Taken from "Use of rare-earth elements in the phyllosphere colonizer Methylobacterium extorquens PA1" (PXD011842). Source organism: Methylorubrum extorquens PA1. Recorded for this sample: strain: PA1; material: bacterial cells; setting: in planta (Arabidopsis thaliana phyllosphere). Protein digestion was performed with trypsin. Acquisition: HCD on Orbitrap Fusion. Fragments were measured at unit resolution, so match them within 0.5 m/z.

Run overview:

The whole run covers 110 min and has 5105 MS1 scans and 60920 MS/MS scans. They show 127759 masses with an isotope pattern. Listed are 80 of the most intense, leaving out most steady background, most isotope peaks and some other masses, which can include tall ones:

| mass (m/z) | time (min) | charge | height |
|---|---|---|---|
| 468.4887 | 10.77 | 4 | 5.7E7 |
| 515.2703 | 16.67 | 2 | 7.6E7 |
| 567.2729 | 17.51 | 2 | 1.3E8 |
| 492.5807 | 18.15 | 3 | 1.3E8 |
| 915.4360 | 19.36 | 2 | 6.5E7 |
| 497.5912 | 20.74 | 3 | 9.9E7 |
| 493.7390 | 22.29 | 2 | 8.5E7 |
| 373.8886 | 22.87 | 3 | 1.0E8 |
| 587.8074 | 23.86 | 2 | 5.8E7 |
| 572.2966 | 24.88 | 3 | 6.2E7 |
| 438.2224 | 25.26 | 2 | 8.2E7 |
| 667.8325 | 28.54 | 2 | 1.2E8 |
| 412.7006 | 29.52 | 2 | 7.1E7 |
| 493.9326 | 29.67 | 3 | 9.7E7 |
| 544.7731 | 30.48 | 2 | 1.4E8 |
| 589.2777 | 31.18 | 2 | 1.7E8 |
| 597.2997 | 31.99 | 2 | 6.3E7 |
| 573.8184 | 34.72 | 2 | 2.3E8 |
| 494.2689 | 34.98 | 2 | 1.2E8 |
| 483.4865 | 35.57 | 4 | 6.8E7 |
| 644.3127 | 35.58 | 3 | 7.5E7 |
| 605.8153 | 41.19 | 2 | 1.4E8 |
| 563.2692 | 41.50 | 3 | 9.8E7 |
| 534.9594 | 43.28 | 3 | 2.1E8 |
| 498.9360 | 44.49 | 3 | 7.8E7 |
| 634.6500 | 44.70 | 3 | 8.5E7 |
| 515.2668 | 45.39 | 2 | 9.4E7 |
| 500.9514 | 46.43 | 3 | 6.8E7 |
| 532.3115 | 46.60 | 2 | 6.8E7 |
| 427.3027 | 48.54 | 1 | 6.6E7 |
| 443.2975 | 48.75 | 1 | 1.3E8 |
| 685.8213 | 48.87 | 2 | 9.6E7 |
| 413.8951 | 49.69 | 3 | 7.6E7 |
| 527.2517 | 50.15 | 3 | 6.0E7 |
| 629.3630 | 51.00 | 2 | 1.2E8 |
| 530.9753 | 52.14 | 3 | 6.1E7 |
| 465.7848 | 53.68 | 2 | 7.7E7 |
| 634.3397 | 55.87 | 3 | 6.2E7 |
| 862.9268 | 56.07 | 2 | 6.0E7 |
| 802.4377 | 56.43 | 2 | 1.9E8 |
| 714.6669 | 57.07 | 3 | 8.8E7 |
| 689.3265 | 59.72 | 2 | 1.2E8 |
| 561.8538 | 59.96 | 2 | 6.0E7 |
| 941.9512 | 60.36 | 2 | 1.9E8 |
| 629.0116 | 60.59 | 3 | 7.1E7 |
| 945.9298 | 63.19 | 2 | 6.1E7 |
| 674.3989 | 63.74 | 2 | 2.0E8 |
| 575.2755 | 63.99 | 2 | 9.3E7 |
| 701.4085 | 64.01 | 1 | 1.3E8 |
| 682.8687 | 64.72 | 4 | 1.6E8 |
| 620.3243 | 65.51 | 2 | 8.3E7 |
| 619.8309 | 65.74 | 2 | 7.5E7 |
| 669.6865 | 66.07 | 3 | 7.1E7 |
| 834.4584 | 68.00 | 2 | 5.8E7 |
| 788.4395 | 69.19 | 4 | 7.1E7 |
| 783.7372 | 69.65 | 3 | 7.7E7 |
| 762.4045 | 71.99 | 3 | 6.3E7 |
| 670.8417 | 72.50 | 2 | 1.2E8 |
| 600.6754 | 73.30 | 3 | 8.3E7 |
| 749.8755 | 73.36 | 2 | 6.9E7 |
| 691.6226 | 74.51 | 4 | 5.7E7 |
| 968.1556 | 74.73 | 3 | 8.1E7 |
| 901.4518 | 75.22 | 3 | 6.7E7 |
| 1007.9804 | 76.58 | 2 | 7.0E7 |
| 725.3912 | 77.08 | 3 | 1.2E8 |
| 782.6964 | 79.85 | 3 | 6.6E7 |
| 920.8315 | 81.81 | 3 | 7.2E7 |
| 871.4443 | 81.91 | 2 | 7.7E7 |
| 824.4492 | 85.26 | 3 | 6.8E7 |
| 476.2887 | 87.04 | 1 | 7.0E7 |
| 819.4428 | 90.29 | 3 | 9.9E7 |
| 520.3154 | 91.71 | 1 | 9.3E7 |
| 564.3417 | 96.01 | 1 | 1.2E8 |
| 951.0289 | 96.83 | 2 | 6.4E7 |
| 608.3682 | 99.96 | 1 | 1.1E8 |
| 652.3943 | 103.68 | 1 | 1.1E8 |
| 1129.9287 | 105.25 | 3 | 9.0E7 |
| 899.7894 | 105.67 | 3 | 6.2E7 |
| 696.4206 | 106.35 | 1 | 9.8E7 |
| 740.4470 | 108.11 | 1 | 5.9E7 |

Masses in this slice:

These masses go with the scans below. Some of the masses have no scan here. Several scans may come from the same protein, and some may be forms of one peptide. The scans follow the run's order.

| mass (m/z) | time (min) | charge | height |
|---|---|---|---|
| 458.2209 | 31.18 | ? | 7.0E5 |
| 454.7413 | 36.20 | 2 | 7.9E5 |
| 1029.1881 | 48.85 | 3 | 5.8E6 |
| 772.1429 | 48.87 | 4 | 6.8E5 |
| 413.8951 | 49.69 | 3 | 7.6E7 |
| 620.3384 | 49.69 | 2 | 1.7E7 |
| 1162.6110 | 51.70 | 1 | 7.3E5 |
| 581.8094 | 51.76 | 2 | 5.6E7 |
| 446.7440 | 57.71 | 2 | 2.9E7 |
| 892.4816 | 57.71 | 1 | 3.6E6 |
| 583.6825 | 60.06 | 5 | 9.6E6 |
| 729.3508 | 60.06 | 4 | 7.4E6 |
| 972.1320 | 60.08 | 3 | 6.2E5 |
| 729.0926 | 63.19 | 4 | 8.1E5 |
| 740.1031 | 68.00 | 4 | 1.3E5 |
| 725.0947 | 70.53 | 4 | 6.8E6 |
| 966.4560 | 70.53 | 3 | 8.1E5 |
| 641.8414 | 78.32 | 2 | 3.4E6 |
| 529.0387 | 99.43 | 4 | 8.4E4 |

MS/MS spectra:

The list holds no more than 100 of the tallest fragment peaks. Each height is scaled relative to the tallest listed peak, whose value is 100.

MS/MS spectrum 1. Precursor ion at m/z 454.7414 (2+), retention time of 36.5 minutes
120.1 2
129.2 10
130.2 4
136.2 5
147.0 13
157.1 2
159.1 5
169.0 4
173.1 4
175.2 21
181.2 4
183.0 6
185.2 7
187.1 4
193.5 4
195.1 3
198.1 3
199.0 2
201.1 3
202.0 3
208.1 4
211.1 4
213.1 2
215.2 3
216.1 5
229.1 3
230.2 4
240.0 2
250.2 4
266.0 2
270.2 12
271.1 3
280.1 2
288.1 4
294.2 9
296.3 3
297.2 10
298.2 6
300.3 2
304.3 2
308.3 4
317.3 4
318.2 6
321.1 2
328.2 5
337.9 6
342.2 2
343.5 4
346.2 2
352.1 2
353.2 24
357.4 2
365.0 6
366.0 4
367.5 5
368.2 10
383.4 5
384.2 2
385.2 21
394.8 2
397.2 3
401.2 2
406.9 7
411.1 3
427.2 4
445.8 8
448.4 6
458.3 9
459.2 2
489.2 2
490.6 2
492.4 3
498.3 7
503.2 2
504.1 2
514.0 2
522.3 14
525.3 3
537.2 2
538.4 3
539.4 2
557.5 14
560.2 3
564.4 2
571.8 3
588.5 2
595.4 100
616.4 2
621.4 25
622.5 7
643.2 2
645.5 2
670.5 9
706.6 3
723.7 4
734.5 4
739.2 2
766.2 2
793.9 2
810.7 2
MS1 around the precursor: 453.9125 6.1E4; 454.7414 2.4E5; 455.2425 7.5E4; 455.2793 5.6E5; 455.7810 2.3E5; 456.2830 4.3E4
Match: SSIVDLM(+15.99)K
Confidence in the match: very high
Competing matches: none close
Peak assignments: [(294.2, "y2"), (522.3, "y4"), (621.4, "y5"), (734.5, "y6"), (175.2, "b2"), (288.1, "b3"), (129.2, "y1-18"), (157.1, "b2-18"), (270.2, "b3-18"), (147.0, "a2 or y1"), (445.8, "prec-18^2"), (622.5, "y5 13C")]

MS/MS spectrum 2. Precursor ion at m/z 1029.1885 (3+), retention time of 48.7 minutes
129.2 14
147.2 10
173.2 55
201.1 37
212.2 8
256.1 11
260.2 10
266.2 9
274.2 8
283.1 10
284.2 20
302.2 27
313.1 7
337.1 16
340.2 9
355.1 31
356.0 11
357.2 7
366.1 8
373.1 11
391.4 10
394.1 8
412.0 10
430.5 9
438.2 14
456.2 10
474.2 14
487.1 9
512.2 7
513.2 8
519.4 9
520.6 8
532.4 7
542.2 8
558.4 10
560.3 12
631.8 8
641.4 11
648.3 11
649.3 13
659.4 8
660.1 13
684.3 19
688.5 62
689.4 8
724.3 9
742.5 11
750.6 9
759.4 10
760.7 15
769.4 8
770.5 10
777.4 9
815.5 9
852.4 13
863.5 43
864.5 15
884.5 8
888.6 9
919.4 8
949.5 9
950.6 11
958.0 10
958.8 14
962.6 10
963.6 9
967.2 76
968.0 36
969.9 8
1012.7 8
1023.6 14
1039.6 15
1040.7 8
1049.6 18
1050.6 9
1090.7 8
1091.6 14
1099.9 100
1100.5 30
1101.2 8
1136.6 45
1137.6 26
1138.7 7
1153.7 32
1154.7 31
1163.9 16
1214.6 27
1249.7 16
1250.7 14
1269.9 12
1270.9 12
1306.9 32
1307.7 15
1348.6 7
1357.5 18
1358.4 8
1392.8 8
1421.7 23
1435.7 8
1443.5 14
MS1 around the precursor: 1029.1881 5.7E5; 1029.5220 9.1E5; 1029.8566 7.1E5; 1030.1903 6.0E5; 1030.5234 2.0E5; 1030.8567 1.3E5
Match: TVTATGQTKPPAPGQTQGDISSVSQEQMLK
Confidence in the match: very high
Competing matches: none close
Peak assignments: [(147.2, "y1"), (391.4, "y3"), (519.4, "y4"), (648.3, "y5"), (863.5, "y7"), (962.6, "y8"), (1049.6, "y9"), (1136.6, "y10"), (1249.7, "y11"), (1421.7, "y13"), (967.2, "y18^2"), (1099.9, "y21^2"), (1163.9, "y22^2"), (1306.9, "y25^2"), (1357.5, "y26^2"), (1392.8, "y27^2"), (1443.5, "y28^2"), (201.1, "b2"), (302.2, "b3"), (659.4, "b7"), (888.6, "b9"), (1153.7, "b12"), (1435.7, "b15"), (759.4, "y6-17"), (1090.7, "y21-18^2"), (284.2, "b3-18"), (641.4, "b7-18"), (173.2, "a2"), (274.2, "a3"), (260.2, "y2 or y4^2"), (864.5, "y7 13C"), (1050.6, "y9 13C"), (1137.6, "y10 13C")]

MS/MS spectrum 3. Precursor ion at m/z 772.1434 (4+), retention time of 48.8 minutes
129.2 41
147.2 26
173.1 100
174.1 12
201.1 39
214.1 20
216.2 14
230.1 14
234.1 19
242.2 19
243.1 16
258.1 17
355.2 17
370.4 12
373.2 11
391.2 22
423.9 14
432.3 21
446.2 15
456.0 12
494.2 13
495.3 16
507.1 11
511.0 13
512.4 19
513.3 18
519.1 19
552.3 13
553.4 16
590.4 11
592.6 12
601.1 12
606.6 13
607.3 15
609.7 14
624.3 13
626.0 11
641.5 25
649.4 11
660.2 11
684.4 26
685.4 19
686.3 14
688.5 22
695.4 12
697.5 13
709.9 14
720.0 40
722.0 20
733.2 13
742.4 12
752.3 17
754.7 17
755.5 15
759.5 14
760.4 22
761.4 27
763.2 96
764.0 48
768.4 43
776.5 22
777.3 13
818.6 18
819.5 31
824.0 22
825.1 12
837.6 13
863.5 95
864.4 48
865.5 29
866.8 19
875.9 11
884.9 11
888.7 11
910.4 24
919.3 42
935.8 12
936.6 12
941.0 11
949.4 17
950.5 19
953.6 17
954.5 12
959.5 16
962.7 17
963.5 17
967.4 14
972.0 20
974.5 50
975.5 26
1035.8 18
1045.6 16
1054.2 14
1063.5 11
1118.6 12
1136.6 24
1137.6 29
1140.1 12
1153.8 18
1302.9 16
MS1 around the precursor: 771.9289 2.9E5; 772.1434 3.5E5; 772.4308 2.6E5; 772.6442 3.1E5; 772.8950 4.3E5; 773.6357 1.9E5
Same neutral mass as scan 2, at another charge and at about the same time. The peaks in common include scan 2's b2, y1, y3, y7 and y10.
Match: TVTATGQTKPPAPGQTQGDISSVSQEQMLK
Confidence in the match: high
Competing matches: none close
Peak assignments: [(147.2, "y1"), (391.2, "y3"), (776.5, "y6"), (863.5, "y7"), (1136.6, "y10"), (201.1, "b2"), (373.2, "b4"), (760.4, "b8"), (919.3, "b19^2"), (129.2, "y1-18"), (242.2, "y2-18"), (1118.6, "y10-18"), (742.4, "b8-18"), (173.1, "a2"), (777.3, "y6 13C"), (864.4, "y7 13C")]

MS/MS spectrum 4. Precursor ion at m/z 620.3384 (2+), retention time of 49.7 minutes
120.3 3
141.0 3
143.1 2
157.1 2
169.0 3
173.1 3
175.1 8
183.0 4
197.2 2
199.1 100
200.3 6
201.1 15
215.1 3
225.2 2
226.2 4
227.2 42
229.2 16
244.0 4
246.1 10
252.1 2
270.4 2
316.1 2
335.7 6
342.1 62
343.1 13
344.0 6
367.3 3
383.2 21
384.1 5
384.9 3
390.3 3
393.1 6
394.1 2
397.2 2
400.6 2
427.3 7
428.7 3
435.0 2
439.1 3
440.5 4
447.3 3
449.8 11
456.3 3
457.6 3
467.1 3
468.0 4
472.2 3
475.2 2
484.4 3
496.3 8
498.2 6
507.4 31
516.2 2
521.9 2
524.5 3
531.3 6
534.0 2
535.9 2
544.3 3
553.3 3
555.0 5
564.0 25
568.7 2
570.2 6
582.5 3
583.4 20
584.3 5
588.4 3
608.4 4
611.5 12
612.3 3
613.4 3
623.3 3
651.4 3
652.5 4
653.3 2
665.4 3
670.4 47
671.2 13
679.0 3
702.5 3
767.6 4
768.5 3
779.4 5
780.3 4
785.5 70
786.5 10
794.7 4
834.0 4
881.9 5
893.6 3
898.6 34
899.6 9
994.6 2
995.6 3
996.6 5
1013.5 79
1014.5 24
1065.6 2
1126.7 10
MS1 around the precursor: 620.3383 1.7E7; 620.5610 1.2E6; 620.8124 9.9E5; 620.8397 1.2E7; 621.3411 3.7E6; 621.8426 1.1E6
Match: LLDLDSSLHAR
Confidence in the match: very high
Competing matches: none close
Peak assignments: [(175.1, "y1"), (246.1, "y2"), (383.2, "y3"), (496.3, "y4"), (583.4, "y5"), (670.4, "y6"), (785.5, "y7"), (898.6, "y8"), (449.8, "y8^2"), (1013.5, "y9"), (507.4, "y9^2"), (1126.7, "y10"), (564.0, "y10^2"), (227.2, "b2"), (342.1, "b3"), (570.2, "b5"), (994.6, "b9"), (1065.6, "b10"), (157.1, "y1-18"), (229.2, "y2-17"), (995.6, "y9-18"), (199.1, "a2"), (427.3, "a4"), (611.5, "prec-18^2"), (384.1, "y3 13C"), (584.3, "y5 13C"), (671.2, "y6 13C"), (786.5, "y7 13C"), (899.6, "y8 13C"), (1014.5, "y9 13C")]

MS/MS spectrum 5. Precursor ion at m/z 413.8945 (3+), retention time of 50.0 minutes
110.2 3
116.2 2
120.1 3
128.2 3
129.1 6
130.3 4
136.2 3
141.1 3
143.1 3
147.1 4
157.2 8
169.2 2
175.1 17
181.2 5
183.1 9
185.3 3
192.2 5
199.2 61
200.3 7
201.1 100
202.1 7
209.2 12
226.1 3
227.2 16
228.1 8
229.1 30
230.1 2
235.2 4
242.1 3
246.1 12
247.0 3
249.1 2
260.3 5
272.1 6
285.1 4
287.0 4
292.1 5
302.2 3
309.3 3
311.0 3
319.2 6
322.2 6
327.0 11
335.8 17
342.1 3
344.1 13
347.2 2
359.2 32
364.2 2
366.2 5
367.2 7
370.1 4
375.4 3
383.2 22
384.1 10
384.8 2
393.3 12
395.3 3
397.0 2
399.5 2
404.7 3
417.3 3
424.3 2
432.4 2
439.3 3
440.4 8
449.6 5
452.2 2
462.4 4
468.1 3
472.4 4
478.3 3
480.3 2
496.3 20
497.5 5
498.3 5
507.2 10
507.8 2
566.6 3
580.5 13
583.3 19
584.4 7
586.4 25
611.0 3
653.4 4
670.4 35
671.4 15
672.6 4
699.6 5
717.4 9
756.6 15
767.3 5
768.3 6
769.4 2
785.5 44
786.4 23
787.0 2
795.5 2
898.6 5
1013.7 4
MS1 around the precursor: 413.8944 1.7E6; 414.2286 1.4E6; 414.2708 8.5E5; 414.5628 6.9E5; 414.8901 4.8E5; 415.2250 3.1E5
The same neutral mass as scan 4, in a different charge state and at about the same time. Recurring here: scan 4's y1, y2, y3, y4, y5, y6, y7 and y9^2.
Match: LLDLDSSLHAR
Confidence in the match: very high
Competing matches: none close
Peak assignments: [(175.1, "y1"), (246.1, "y2"), (383.2, "y3"), (496.3, "y4"), (583.3, "y5"), (670.4, "y6"), (335.8, "y6^2"), (785.5, "y7"), (393.3, "y7^2"), (507.2, "y9^2"), (227.2, "b2"), (157.2, "y1-18"), (229.1, "y2-17"), (478.3, "y4-18"), (209.2, "b2-18"), (199.2, "a2"), (497.5, "y4 13C"), (584.4, "y5 13C"), (671.4, "y6 13C"), (786.4, "y7 13C")]

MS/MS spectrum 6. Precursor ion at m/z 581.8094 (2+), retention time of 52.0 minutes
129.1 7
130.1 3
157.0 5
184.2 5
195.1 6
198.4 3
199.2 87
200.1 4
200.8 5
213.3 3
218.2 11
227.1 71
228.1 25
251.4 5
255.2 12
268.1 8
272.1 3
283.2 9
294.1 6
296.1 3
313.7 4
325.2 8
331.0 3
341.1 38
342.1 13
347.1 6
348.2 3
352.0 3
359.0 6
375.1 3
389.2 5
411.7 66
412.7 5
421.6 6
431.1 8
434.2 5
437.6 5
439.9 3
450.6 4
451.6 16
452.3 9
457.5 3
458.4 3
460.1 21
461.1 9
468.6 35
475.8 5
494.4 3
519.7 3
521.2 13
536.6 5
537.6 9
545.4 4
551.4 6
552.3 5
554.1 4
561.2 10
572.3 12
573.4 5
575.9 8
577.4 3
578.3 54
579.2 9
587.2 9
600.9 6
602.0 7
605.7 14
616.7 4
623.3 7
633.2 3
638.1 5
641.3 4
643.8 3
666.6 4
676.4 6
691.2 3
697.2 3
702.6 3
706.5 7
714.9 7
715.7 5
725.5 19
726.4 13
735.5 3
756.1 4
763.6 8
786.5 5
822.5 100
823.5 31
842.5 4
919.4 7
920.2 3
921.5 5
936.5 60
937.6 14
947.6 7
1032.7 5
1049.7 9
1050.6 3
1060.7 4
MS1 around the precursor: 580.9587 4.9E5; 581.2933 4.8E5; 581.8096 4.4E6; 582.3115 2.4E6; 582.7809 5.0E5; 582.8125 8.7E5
Match: ILNPFGSSEAK
Confidence in the match: very high
Competing matches: none close
Peak assignments: [(218.2, "y2"), (521.2, "y5"), (578.3, "y6"), (725.5, "y7"), (822.5, "y8"), (411.7, "y8^2"), (936.5, "y9"), (468.6, "y9^2"), (1049.7, "y10"), (227.1, "b2"), (561.2, "y6-17"), (199.2, "a2"), (579.2, "y6 13C"), (823.5, "y8 13C"), (937.6, "y9 13C"), (1050.6, "y10 13C")]

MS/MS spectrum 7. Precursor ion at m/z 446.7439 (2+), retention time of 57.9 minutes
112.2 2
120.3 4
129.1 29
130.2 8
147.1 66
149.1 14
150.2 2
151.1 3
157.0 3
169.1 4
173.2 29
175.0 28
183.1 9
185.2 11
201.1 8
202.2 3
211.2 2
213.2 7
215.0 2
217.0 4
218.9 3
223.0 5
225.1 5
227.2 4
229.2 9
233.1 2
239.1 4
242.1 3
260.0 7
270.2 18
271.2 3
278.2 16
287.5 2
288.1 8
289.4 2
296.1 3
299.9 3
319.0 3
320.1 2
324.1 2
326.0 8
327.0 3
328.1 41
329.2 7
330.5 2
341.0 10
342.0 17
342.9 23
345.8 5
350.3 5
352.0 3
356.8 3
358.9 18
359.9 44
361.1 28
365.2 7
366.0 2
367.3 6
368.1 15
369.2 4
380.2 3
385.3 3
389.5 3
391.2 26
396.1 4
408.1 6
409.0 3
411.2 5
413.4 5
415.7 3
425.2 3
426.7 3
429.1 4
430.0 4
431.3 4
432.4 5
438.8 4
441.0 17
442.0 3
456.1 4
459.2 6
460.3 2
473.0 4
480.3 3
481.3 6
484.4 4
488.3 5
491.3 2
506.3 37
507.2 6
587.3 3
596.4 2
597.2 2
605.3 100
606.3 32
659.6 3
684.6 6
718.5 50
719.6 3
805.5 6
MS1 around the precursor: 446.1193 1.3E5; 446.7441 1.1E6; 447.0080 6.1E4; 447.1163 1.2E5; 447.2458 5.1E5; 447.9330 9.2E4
Against scan 1, this peptide measures about 16.00 Da lighter. Recurring here: that scan's b2 and b3. Shifted by that mass: that scan's y2 to 278.2, y4 to 506.3, y5 to 605.3, y6 to 718.5.
Match: SSIVDLMK
Confidence in the match: very high
Competing matches: none close
Peak assignments: [(147.1, "y1"), (278.2, "y2"), (391.2, "y3"), (506.3, "y4"), (605.3, "y5"), (718.5, "y6"), (359.9, "y6^2"), (175.0, "b2"), (288.1, "b3"), (129.1, "y1-18"), (488.3, "y4-18"), (157.0, "b2-18"), (270.2, "b3-18"), (507.2, "y4 13C"), (606.3, "y5 13C"), (719.6, "y6 13C")]

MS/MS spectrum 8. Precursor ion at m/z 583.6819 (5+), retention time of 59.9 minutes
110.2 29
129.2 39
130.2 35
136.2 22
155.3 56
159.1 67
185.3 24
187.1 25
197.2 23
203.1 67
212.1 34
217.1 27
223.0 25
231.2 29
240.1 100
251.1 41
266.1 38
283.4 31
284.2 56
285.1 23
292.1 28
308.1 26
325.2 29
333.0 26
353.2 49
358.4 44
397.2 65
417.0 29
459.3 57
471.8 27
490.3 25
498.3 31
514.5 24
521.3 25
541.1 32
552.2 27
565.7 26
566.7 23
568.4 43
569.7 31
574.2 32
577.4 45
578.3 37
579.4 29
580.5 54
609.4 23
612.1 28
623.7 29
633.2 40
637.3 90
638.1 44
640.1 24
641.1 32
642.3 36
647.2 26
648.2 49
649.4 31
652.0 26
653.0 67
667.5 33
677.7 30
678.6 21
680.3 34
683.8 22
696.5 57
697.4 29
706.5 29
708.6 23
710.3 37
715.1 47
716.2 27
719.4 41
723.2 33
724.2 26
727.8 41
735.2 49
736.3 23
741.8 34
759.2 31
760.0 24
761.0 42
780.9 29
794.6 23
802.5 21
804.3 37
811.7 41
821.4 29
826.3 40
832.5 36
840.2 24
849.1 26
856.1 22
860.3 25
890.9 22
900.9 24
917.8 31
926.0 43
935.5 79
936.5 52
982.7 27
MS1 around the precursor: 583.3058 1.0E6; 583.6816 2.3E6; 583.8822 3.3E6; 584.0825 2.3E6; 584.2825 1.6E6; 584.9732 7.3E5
Match: QQLADELHYTGDKNDSASMNIWLHK
Confidence in the match: high
Competing matches: none close
Peak assignments: [(284.2, "y2"), (397.2, "y3"), (696.5, "y5"), (708.6, "y12^2"), (706.5, "y18^3"), (935.5, "b8"), (856.1, "b15-18^2"), (110.2, "H immonium"), (136.2, "Y immonium"), (159.1, "W immonium"), (697.4, "y5 13C"), (936.5, "b8 13C")]

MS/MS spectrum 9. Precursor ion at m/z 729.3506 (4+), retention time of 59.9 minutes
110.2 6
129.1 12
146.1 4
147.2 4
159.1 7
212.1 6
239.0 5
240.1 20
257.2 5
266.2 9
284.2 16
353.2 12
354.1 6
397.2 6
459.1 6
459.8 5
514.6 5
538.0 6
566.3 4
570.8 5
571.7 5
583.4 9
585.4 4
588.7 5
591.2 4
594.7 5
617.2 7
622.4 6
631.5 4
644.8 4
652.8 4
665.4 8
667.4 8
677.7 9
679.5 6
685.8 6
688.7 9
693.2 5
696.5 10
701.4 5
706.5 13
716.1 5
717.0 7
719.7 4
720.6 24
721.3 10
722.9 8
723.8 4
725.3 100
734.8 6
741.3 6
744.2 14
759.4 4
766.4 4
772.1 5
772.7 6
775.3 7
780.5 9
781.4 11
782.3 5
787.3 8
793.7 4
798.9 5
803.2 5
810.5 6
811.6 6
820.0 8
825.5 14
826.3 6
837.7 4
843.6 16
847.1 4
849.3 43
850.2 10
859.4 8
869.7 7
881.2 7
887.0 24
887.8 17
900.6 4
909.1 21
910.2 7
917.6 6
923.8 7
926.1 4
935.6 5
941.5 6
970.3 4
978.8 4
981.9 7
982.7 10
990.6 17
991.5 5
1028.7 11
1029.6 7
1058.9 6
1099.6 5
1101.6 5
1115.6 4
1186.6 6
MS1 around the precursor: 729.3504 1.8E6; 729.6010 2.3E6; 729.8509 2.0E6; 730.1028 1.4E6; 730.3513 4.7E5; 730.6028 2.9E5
Same neutral mass as scan 8, at another charge and at about the same time. Recurring here: that scan's b8, y2, y5 and y18^3.
Match: QQLADELHYTGDKNDSASMNIWLHK
Confidence in the match: very high
Competing matches: none close
Peak assignments: [(147.2, "y1"), (284.2, "y2"), (583.4, "y4"), (696.5, "y5"), (810.5, "y6"), (941.5, "y7"), (1028.7, "y8"), (1099.6, "y9"), (1186.6, "y10"), (990.6, "y17^2"), (706.5, "y18^3"), (744.2, "y19^3"), (825.5, "y21^3"), (849.3, "y22^3"), (887.0, "y23^3"), (257.2, "b2"), (935.6, "b8"), (266.2, "y2-18"), (240.1, "b2-17"), (353.2, "b3-17"), (667.4, "b6-18"), (780.5, "b7-18"), (677.7, "b12-18^2"), (129.1, "y1-18 or b2^2"), (781.4, "b7-17 or y20-18^3"), (725.3, "prec-18^4"), (110.2, "H immonium"), (159.1, "W immonium"), (1029.6, "y8 13C")]

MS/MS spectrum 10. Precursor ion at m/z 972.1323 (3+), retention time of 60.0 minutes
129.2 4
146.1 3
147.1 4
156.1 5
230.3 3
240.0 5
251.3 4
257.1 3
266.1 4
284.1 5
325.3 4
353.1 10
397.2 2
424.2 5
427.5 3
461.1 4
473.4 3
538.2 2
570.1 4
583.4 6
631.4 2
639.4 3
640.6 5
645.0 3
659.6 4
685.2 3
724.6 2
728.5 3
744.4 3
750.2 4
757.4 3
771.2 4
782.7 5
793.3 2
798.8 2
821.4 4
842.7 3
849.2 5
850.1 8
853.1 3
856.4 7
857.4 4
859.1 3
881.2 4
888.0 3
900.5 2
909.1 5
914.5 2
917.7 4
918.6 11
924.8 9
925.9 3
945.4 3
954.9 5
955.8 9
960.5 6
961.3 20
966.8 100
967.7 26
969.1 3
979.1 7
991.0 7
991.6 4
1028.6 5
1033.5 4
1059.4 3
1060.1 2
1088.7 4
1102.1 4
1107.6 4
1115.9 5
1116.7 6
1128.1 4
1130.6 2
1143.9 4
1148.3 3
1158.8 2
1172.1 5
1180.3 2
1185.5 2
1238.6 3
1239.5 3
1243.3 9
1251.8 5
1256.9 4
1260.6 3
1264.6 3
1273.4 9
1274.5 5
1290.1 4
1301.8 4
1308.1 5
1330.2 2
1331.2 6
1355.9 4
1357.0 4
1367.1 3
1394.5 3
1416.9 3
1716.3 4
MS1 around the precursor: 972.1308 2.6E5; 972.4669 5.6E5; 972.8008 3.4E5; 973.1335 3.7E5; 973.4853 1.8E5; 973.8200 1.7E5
Same neutral mass as scan 9, at another charge and at about the same time. Recurring here: scan 9's b2, y1, y2, y4 and y8.
Match: QQLADELHYTGDKNDSASMNIWLHK
Confidence in the match: very high
Competing matches: none close
Peak assignments: [(147.1, "y1"), (284.1, "y2"), (397.2, "y3"), (583.4, "y4"), (1028.6, "y8"), (1180.3, "y20^2"), (1273.4, "y22^2"), (257.1, "b2"), (685.2, "b6"), (353.1, "b3-17"), (424.2, "b4-17"), (918.6, "b8-17"), (1238.6, "b11-18")]

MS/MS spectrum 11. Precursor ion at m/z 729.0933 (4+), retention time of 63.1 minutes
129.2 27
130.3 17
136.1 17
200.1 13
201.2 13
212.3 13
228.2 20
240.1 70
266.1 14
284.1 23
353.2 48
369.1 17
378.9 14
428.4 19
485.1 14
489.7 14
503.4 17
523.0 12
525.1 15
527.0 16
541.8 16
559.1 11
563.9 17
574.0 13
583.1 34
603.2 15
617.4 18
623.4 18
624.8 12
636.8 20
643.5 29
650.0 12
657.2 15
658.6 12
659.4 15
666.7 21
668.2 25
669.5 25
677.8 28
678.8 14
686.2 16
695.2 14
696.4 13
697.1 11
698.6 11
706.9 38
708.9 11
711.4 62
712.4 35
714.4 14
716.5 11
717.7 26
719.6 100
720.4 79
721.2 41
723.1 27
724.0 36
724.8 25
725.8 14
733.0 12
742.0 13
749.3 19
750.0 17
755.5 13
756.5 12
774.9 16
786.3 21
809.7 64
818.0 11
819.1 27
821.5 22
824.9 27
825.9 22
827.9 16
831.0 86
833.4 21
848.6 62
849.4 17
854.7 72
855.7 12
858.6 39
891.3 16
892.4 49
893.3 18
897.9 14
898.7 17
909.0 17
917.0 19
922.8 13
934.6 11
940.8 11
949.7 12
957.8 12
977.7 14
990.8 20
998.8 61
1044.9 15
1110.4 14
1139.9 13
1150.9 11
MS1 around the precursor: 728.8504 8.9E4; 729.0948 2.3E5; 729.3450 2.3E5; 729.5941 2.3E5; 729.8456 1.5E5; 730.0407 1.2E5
Match: (-17.03)-QQLADELHYTGDKNDSASM(+15.99)NIWLHK
Confidence in the match: very high
Competing matches: none close
Peak assignments: [(284.1, "y2"), (716.5, "y12^2"), (917.0, "y16^2"), (998.8, "y17^2"), (831.0, "y21^3"), (854.7, "y22^3"), (892.4, "y23^3"), (240.1, "b2"), (353.2, "b3"), (668.2, "b6"), (677.8, "b12^2"), (742.0, "b13^2"), (129.2, "y1-18"), (136.1, "Y immonium")]

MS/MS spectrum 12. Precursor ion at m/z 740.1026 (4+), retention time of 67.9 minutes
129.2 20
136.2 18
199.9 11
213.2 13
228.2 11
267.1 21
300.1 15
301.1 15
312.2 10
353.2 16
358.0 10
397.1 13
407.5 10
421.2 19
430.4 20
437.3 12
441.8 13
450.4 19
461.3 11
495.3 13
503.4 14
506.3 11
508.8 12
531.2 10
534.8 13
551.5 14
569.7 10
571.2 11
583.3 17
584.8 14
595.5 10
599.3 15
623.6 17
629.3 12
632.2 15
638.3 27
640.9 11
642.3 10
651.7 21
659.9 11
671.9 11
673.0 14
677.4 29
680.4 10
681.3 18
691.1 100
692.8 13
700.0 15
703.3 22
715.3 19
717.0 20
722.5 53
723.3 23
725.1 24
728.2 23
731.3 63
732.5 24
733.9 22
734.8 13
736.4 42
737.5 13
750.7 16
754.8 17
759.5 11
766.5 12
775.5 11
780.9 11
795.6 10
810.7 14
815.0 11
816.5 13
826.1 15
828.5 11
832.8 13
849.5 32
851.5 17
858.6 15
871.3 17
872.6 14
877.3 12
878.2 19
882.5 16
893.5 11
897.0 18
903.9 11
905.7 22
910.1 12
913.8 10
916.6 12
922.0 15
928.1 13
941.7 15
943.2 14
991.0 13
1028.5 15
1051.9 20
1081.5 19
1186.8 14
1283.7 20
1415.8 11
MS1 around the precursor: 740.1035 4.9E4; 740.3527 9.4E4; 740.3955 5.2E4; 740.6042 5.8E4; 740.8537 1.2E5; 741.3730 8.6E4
Relative to scan 10, this peptide measures about 43.01 Da heavier. Shared peaks include scan 10's y3, y4 and y8. Shifted by that mass: scan 10's b2 to 300.1, b6 to 728.2.
Match: (+43.01)-QQLADELHYTGDKNDSASMNIWLHK
Confidence in the match: high
Competing matches: none close
Peak assignments: [(397.1, "y3"), (583.3, "y4"), (1028.5, "y8"), (1415.8, "y12"), (858.6, "y15^2"), (300.1, "b2"), (599.3, "b5"), (728.2, "b6"), (267.1, "y2-17"), (1081.5, "y9-18"), (849.5, "y22^3 or y15-18^2"), (136.2, "Y immonium")]

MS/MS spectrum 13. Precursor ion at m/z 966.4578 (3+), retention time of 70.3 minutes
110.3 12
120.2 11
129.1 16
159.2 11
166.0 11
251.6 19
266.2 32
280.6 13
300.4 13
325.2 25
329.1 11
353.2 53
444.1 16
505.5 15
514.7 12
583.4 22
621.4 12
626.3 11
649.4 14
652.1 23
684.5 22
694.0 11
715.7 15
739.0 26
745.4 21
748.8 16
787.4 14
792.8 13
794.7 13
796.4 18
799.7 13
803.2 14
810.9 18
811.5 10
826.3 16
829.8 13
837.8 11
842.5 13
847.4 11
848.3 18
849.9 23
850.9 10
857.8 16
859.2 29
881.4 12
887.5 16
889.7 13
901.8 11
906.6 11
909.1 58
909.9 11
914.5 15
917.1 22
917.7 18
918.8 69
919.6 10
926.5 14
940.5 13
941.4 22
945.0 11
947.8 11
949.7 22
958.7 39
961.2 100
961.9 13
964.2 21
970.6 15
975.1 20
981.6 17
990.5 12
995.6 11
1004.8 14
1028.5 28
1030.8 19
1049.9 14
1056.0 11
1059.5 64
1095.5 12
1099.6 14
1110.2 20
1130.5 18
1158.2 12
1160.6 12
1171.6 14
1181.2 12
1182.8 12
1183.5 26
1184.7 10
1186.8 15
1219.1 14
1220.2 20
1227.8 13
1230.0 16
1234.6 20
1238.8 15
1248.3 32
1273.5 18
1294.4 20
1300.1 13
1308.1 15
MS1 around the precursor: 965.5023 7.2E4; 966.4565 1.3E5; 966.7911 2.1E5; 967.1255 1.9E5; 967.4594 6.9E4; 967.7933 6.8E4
Compared with scan 11, this peptide measures about 15.99 Da lighter. The peaks in common include scan 11's b3. Shifted by that mass, divided by the ion's charge: that scan's y16^2 to 909.1, y17^2 to 990.5.
Match: (-17.03)-QQLADELHYTGDKNDSASMNIWLHK
Confidence in the match: very high
Competing matches: none close
Peak assignments: [(583.4, "y4"), (941.4, "y7"), (1028.5, "y8"), (1099.6, "y9"), (1186.8, "y10"), (909.1, "y16^2"), (990.5, "y17^2"), (1059.5, "y18^2"), (353.2, "b3"), (1158.2, "b21^2"), (129.1, "y1-18"), (266.2, "y2-18"), (325.2, "a3"), (110.3, "H immonium"), (159.2, "W immonium")]

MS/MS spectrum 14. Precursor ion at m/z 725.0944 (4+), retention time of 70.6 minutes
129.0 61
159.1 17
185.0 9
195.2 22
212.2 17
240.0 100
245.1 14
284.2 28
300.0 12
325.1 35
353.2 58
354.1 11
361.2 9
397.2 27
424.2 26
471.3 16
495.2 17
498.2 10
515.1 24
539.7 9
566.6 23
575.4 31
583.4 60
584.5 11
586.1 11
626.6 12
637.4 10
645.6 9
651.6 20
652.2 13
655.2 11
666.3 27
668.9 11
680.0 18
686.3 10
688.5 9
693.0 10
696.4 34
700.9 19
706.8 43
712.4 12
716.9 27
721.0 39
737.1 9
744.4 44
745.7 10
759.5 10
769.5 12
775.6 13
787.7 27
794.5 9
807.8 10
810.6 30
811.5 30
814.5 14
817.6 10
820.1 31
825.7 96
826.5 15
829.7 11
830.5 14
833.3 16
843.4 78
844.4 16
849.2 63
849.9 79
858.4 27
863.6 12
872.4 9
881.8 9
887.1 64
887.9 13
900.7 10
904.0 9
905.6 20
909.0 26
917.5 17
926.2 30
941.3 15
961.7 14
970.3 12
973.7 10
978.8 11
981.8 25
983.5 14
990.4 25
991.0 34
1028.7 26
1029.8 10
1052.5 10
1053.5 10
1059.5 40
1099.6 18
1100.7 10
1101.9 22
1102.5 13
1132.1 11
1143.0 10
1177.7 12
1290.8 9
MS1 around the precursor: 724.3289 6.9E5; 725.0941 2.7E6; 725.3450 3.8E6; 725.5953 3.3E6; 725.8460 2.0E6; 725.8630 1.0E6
Same neutral mass as scan 13, in a different charge state and at about the same time. Recurring here: that scan's b3, y4, y8, y9, y16^2 and y18^2.
Match: (-17.03)-QQLADELHYTGDKNDSASMNIWLHK
Confidence in the match: very high
Competing matches: none close
Peak assignments: [(284.2, "y2"), (397.2, "y3"), (583.4, "y4"), (696.4, "y5"), (810.6, "y6"), (1028.7, "y8"), (1099.6, "y9"), (858.4, "y15^2"), (909.0, "y16^2"), (1059.5, "y18^2"), (744.4, "y19^3"), (825.7, "y21^3"), (849.2, "y22^3"), (887.1, "y23^3"), (240.0, "b2"), (353.2, "b3"), (424.2, "b4"), (129.0, "y1-18"), (325.1, "a3"), (721.0, "prec-18^4"), (159.1, "W immonium"), (354.1, "b3 13C"), (584.5, "y4 13C"), (1029.8, "y8 13C"), (1100.7, "y9 13C")]

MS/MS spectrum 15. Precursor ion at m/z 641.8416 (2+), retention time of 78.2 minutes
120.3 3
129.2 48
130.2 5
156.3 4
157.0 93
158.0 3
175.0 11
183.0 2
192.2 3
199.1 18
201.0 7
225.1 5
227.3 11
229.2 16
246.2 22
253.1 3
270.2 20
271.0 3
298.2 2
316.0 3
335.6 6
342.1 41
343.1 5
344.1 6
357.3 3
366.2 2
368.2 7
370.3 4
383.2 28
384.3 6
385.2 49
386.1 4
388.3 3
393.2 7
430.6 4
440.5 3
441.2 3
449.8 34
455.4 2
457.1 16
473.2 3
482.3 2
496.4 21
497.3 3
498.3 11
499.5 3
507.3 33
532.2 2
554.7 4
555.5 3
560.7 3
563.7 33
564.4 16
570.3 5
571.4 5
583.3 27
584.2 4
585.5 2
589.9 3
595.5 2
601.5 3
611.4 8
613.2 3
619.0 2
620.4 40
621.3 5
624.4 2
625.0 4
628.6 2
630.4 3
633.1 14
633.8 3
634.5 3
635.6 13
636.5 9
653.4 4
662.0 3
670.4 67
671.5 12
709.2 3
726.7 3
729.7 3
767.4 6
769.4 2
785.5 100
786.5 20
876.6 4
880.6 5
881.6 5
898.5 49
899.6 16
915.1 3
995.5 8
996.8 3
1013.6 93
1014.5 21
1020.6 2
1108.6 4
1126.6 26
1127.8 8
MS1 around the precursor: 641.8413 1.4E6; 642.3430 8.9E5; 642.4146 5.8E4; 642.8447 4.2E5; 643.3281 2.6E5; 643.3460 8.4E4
Against scan 4, this peptide measures about 43.01 Da heavier. Shared peaks include scan 4's y6, y7, y8, y8^2, y9, y9^2, y10 and y10^2. Moved by the same mass: that scan's b2 to 270.2, b3 to 385.2.
Match: (+43.01)-LLDLDSSLHAR
Confidence in the match: high
Competing matches: none close
Peak assignments: [(175.0, "y1"), (246.2, "y2"), (383.2, "y3"), (496.4, "y4"), (583.3, "y5"), (670.4, "y6"), (785.5, "y7"), (898.5, "y8"), (449.8, "y8^2"), (1013.6, "y9"), (507.3, "y9^2"), (1126.6, "y10"), (563.7, "y10^2"), (157.0, "b1"), (270.2, "b2"), (385.2, "b3"), (498.3, "b4"), (229.2, "y2-17"), (366.2, "y3-17"), (653.4, "y6-17"), (767.4, "y7-18"), (995.5, "y9-18"), (769.4, "b7-18"), (129.2, "a1"), (633.1, "prec-18^2"), (384.3, "y3 13C"), (386.1, "b3 13C"), (497.3, "y4 13C"), (499.5, "b4 13C"), (584.2, "y5 13C"), (671.5, "y6 13C"), (786.5, "y7 13C"), (899.6, "y8 13C"), (1014.5, "y9 13C"), (1127.8, "y10 13C")]

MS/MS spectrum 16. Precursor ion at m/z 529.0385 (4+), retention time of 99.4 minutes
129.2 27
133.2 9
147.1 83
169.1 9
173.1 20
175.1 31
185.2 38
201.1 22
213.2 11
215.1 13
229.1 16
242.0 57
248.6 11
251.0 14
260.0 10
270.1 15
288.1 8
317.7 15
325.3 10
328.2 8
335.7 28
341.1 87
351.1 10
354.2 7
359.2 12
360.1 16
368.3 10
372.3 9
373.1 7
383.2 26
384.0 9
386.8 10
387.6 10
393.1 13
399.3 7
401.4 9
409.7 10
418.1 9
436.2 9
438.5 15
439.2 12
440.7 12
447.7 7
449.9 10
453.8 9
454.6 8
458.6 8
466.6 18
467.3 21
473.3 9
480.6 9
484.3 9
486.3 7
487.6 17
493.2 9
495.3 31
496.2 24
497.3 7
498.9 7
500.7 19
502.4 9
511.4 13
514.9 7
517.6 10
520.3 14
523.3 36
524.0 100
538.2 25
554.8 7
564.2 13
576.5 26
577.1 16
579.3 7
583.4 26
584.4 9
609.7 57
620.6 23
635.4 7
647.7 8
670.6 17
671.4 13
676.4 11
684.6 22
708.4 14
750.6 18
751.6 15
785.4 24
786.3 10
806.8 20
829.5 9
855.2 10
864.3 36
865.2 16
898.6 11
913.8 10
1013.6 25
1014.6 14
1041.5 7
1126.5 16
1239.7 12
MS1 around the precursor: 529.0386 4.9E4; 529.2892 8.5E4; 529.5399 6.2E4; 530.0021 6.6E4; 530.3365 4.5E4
Compared with scan 4, the neutral mass is about 873.46 Da heavier. Shared peaks include that scan's y3, y5, y7, y8, y8^2 and y10.
Match: SSIVDLMKLLDLDSSLHAR
Confidence in the match: very high
Competing matches: none close
Peak assignments: [(383.2, "y3"), (248.6, "y4^2"), (583.4, "y5"), (335.7, "y6^2"), (785.4, "y7"), (898.6, "y8"), (449.9, "y8^2"), (1126.5, "y10"), (1239.7, "y11"), (620.6, "y11^2"), (684.6, "y12^2"), (864.3, "y15^2"), (913.8, "y16^2"), (609.7, "y16^3"), (288.1, "b3"), (229.1, "y2-17"), (554.8, "y10-18^2"), (270.1, "b3-18"), (484.3, "b5-18"), (147.1, "a2"), (175.1, "y1 or b2"), (1013.6, "y18^2 or y9"), (384.0, "y3 13C"), (584.4, "y5 13C"), (786.3, "y7 13C")]

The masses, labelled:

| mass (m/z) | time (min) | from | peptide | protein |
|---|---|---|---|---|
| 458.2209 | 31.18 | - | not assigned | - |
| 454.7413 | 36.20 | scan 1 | SSIVDLM(+15.99)K | DUF3597 domain-containing protein (A0AAX3WFK1) |
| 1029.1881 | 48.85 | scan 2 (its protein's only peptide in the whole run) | TVTATGQTKPPAPGQTQGDISSVSQEQMLK | Uncharacterized protein (A0AAX3WN68) (rests on one peptide) |
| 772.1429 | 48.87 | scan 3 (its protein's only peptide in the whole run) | TVTATGQTKPPAPGQTQGDISSVSQEQMLK | Uncharacterized protein (A0AAX3WN68) (rests on one peptide) |
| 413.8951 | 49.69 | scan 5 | LLDLDSSLHAR | DUF3597 domain-containing protein (A0AAX3WFK1) |
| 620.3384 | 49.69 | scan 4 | LLDLDSSLHAR | DUF3597 domain-containing protein (A0AAX3WFK1) |
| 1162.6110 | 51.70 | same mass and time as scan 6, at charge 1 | ILNPFGSSEAK | DUF3597 domain-containing protein (A0AAX3WFK1) |
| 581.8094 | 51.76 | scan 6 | ILNPFGSSEAK | DUF3597 domain-containing protein (A0AAX3WFK1) |
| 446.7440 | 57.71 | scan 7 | SSIVDLMK | DUF3597 domain-containing protein (A0AAX3WFK1) |
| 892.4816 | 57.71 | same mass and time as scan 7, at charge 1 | SSIVDLMK | DUF3597 domain-containing protein (A0AAX3WFK1) |
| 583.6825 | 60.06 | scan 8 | QQLADELHYTGDKNDSASMNIWLHK | DUF3597 domain-containing protein (A0AAX3WFK1) |
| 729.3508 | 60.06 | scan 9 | QQLADELHYTGDKNDSASMNIWLHK | DUF3597 domain-containing protein (A0AAX3WFK1) |
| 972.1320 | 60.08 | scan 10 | QQLADELHYTGDKNDSASMNIWLHK | DUF3597 domain-containing protein (A0AAX3WFK1) |
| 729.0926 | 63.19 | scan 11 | (-17.03)-QQLADELHYTGDKNDSASM(+15.99)NIWLHK | DUF3597 domain-containing protein (A0AAX3WFK1) |
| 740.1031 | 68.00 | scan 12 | (+43.01)-QQLADELHYTGDKNDSASMNIWLHK | DUF3597 domain-containing protein (A0AAX3WFK1) |
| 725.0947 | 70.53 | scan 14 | (-17.03)-QQLADELHYTGDKNDSASMNIWLHK | DUF3597 domain-containing protein (A0AAX3WFK1) |
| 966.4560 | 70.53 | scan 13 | (-17.03)-QQLADELHYTGDKNDSASMNIWLHK | DUF3597 domain-containing protein (A0AAX3WFK1) |
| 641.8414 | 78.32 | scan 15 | (+43.01)-LLDLDSSLHAR | DUF3597 domain-containing protein (A0AAX3WFK1) |
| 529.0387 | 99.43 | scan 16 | SSIVDLMKLLDLDSSLHAR | DUF3597 domain-containing protein (A0AAX3WFK1) |

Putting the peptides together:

- Scans 1, 4, 5, 6, 7, 8, 9, 10, 11, 12, 13, 14, 15 and 16: 5 peptides of DUF3597 domain-containing protein (KEC54_25235, A0AAX3WFK1, Methylorubrum extorquens). These scans cover residues 11-21 and 80-123 of its 142 residues.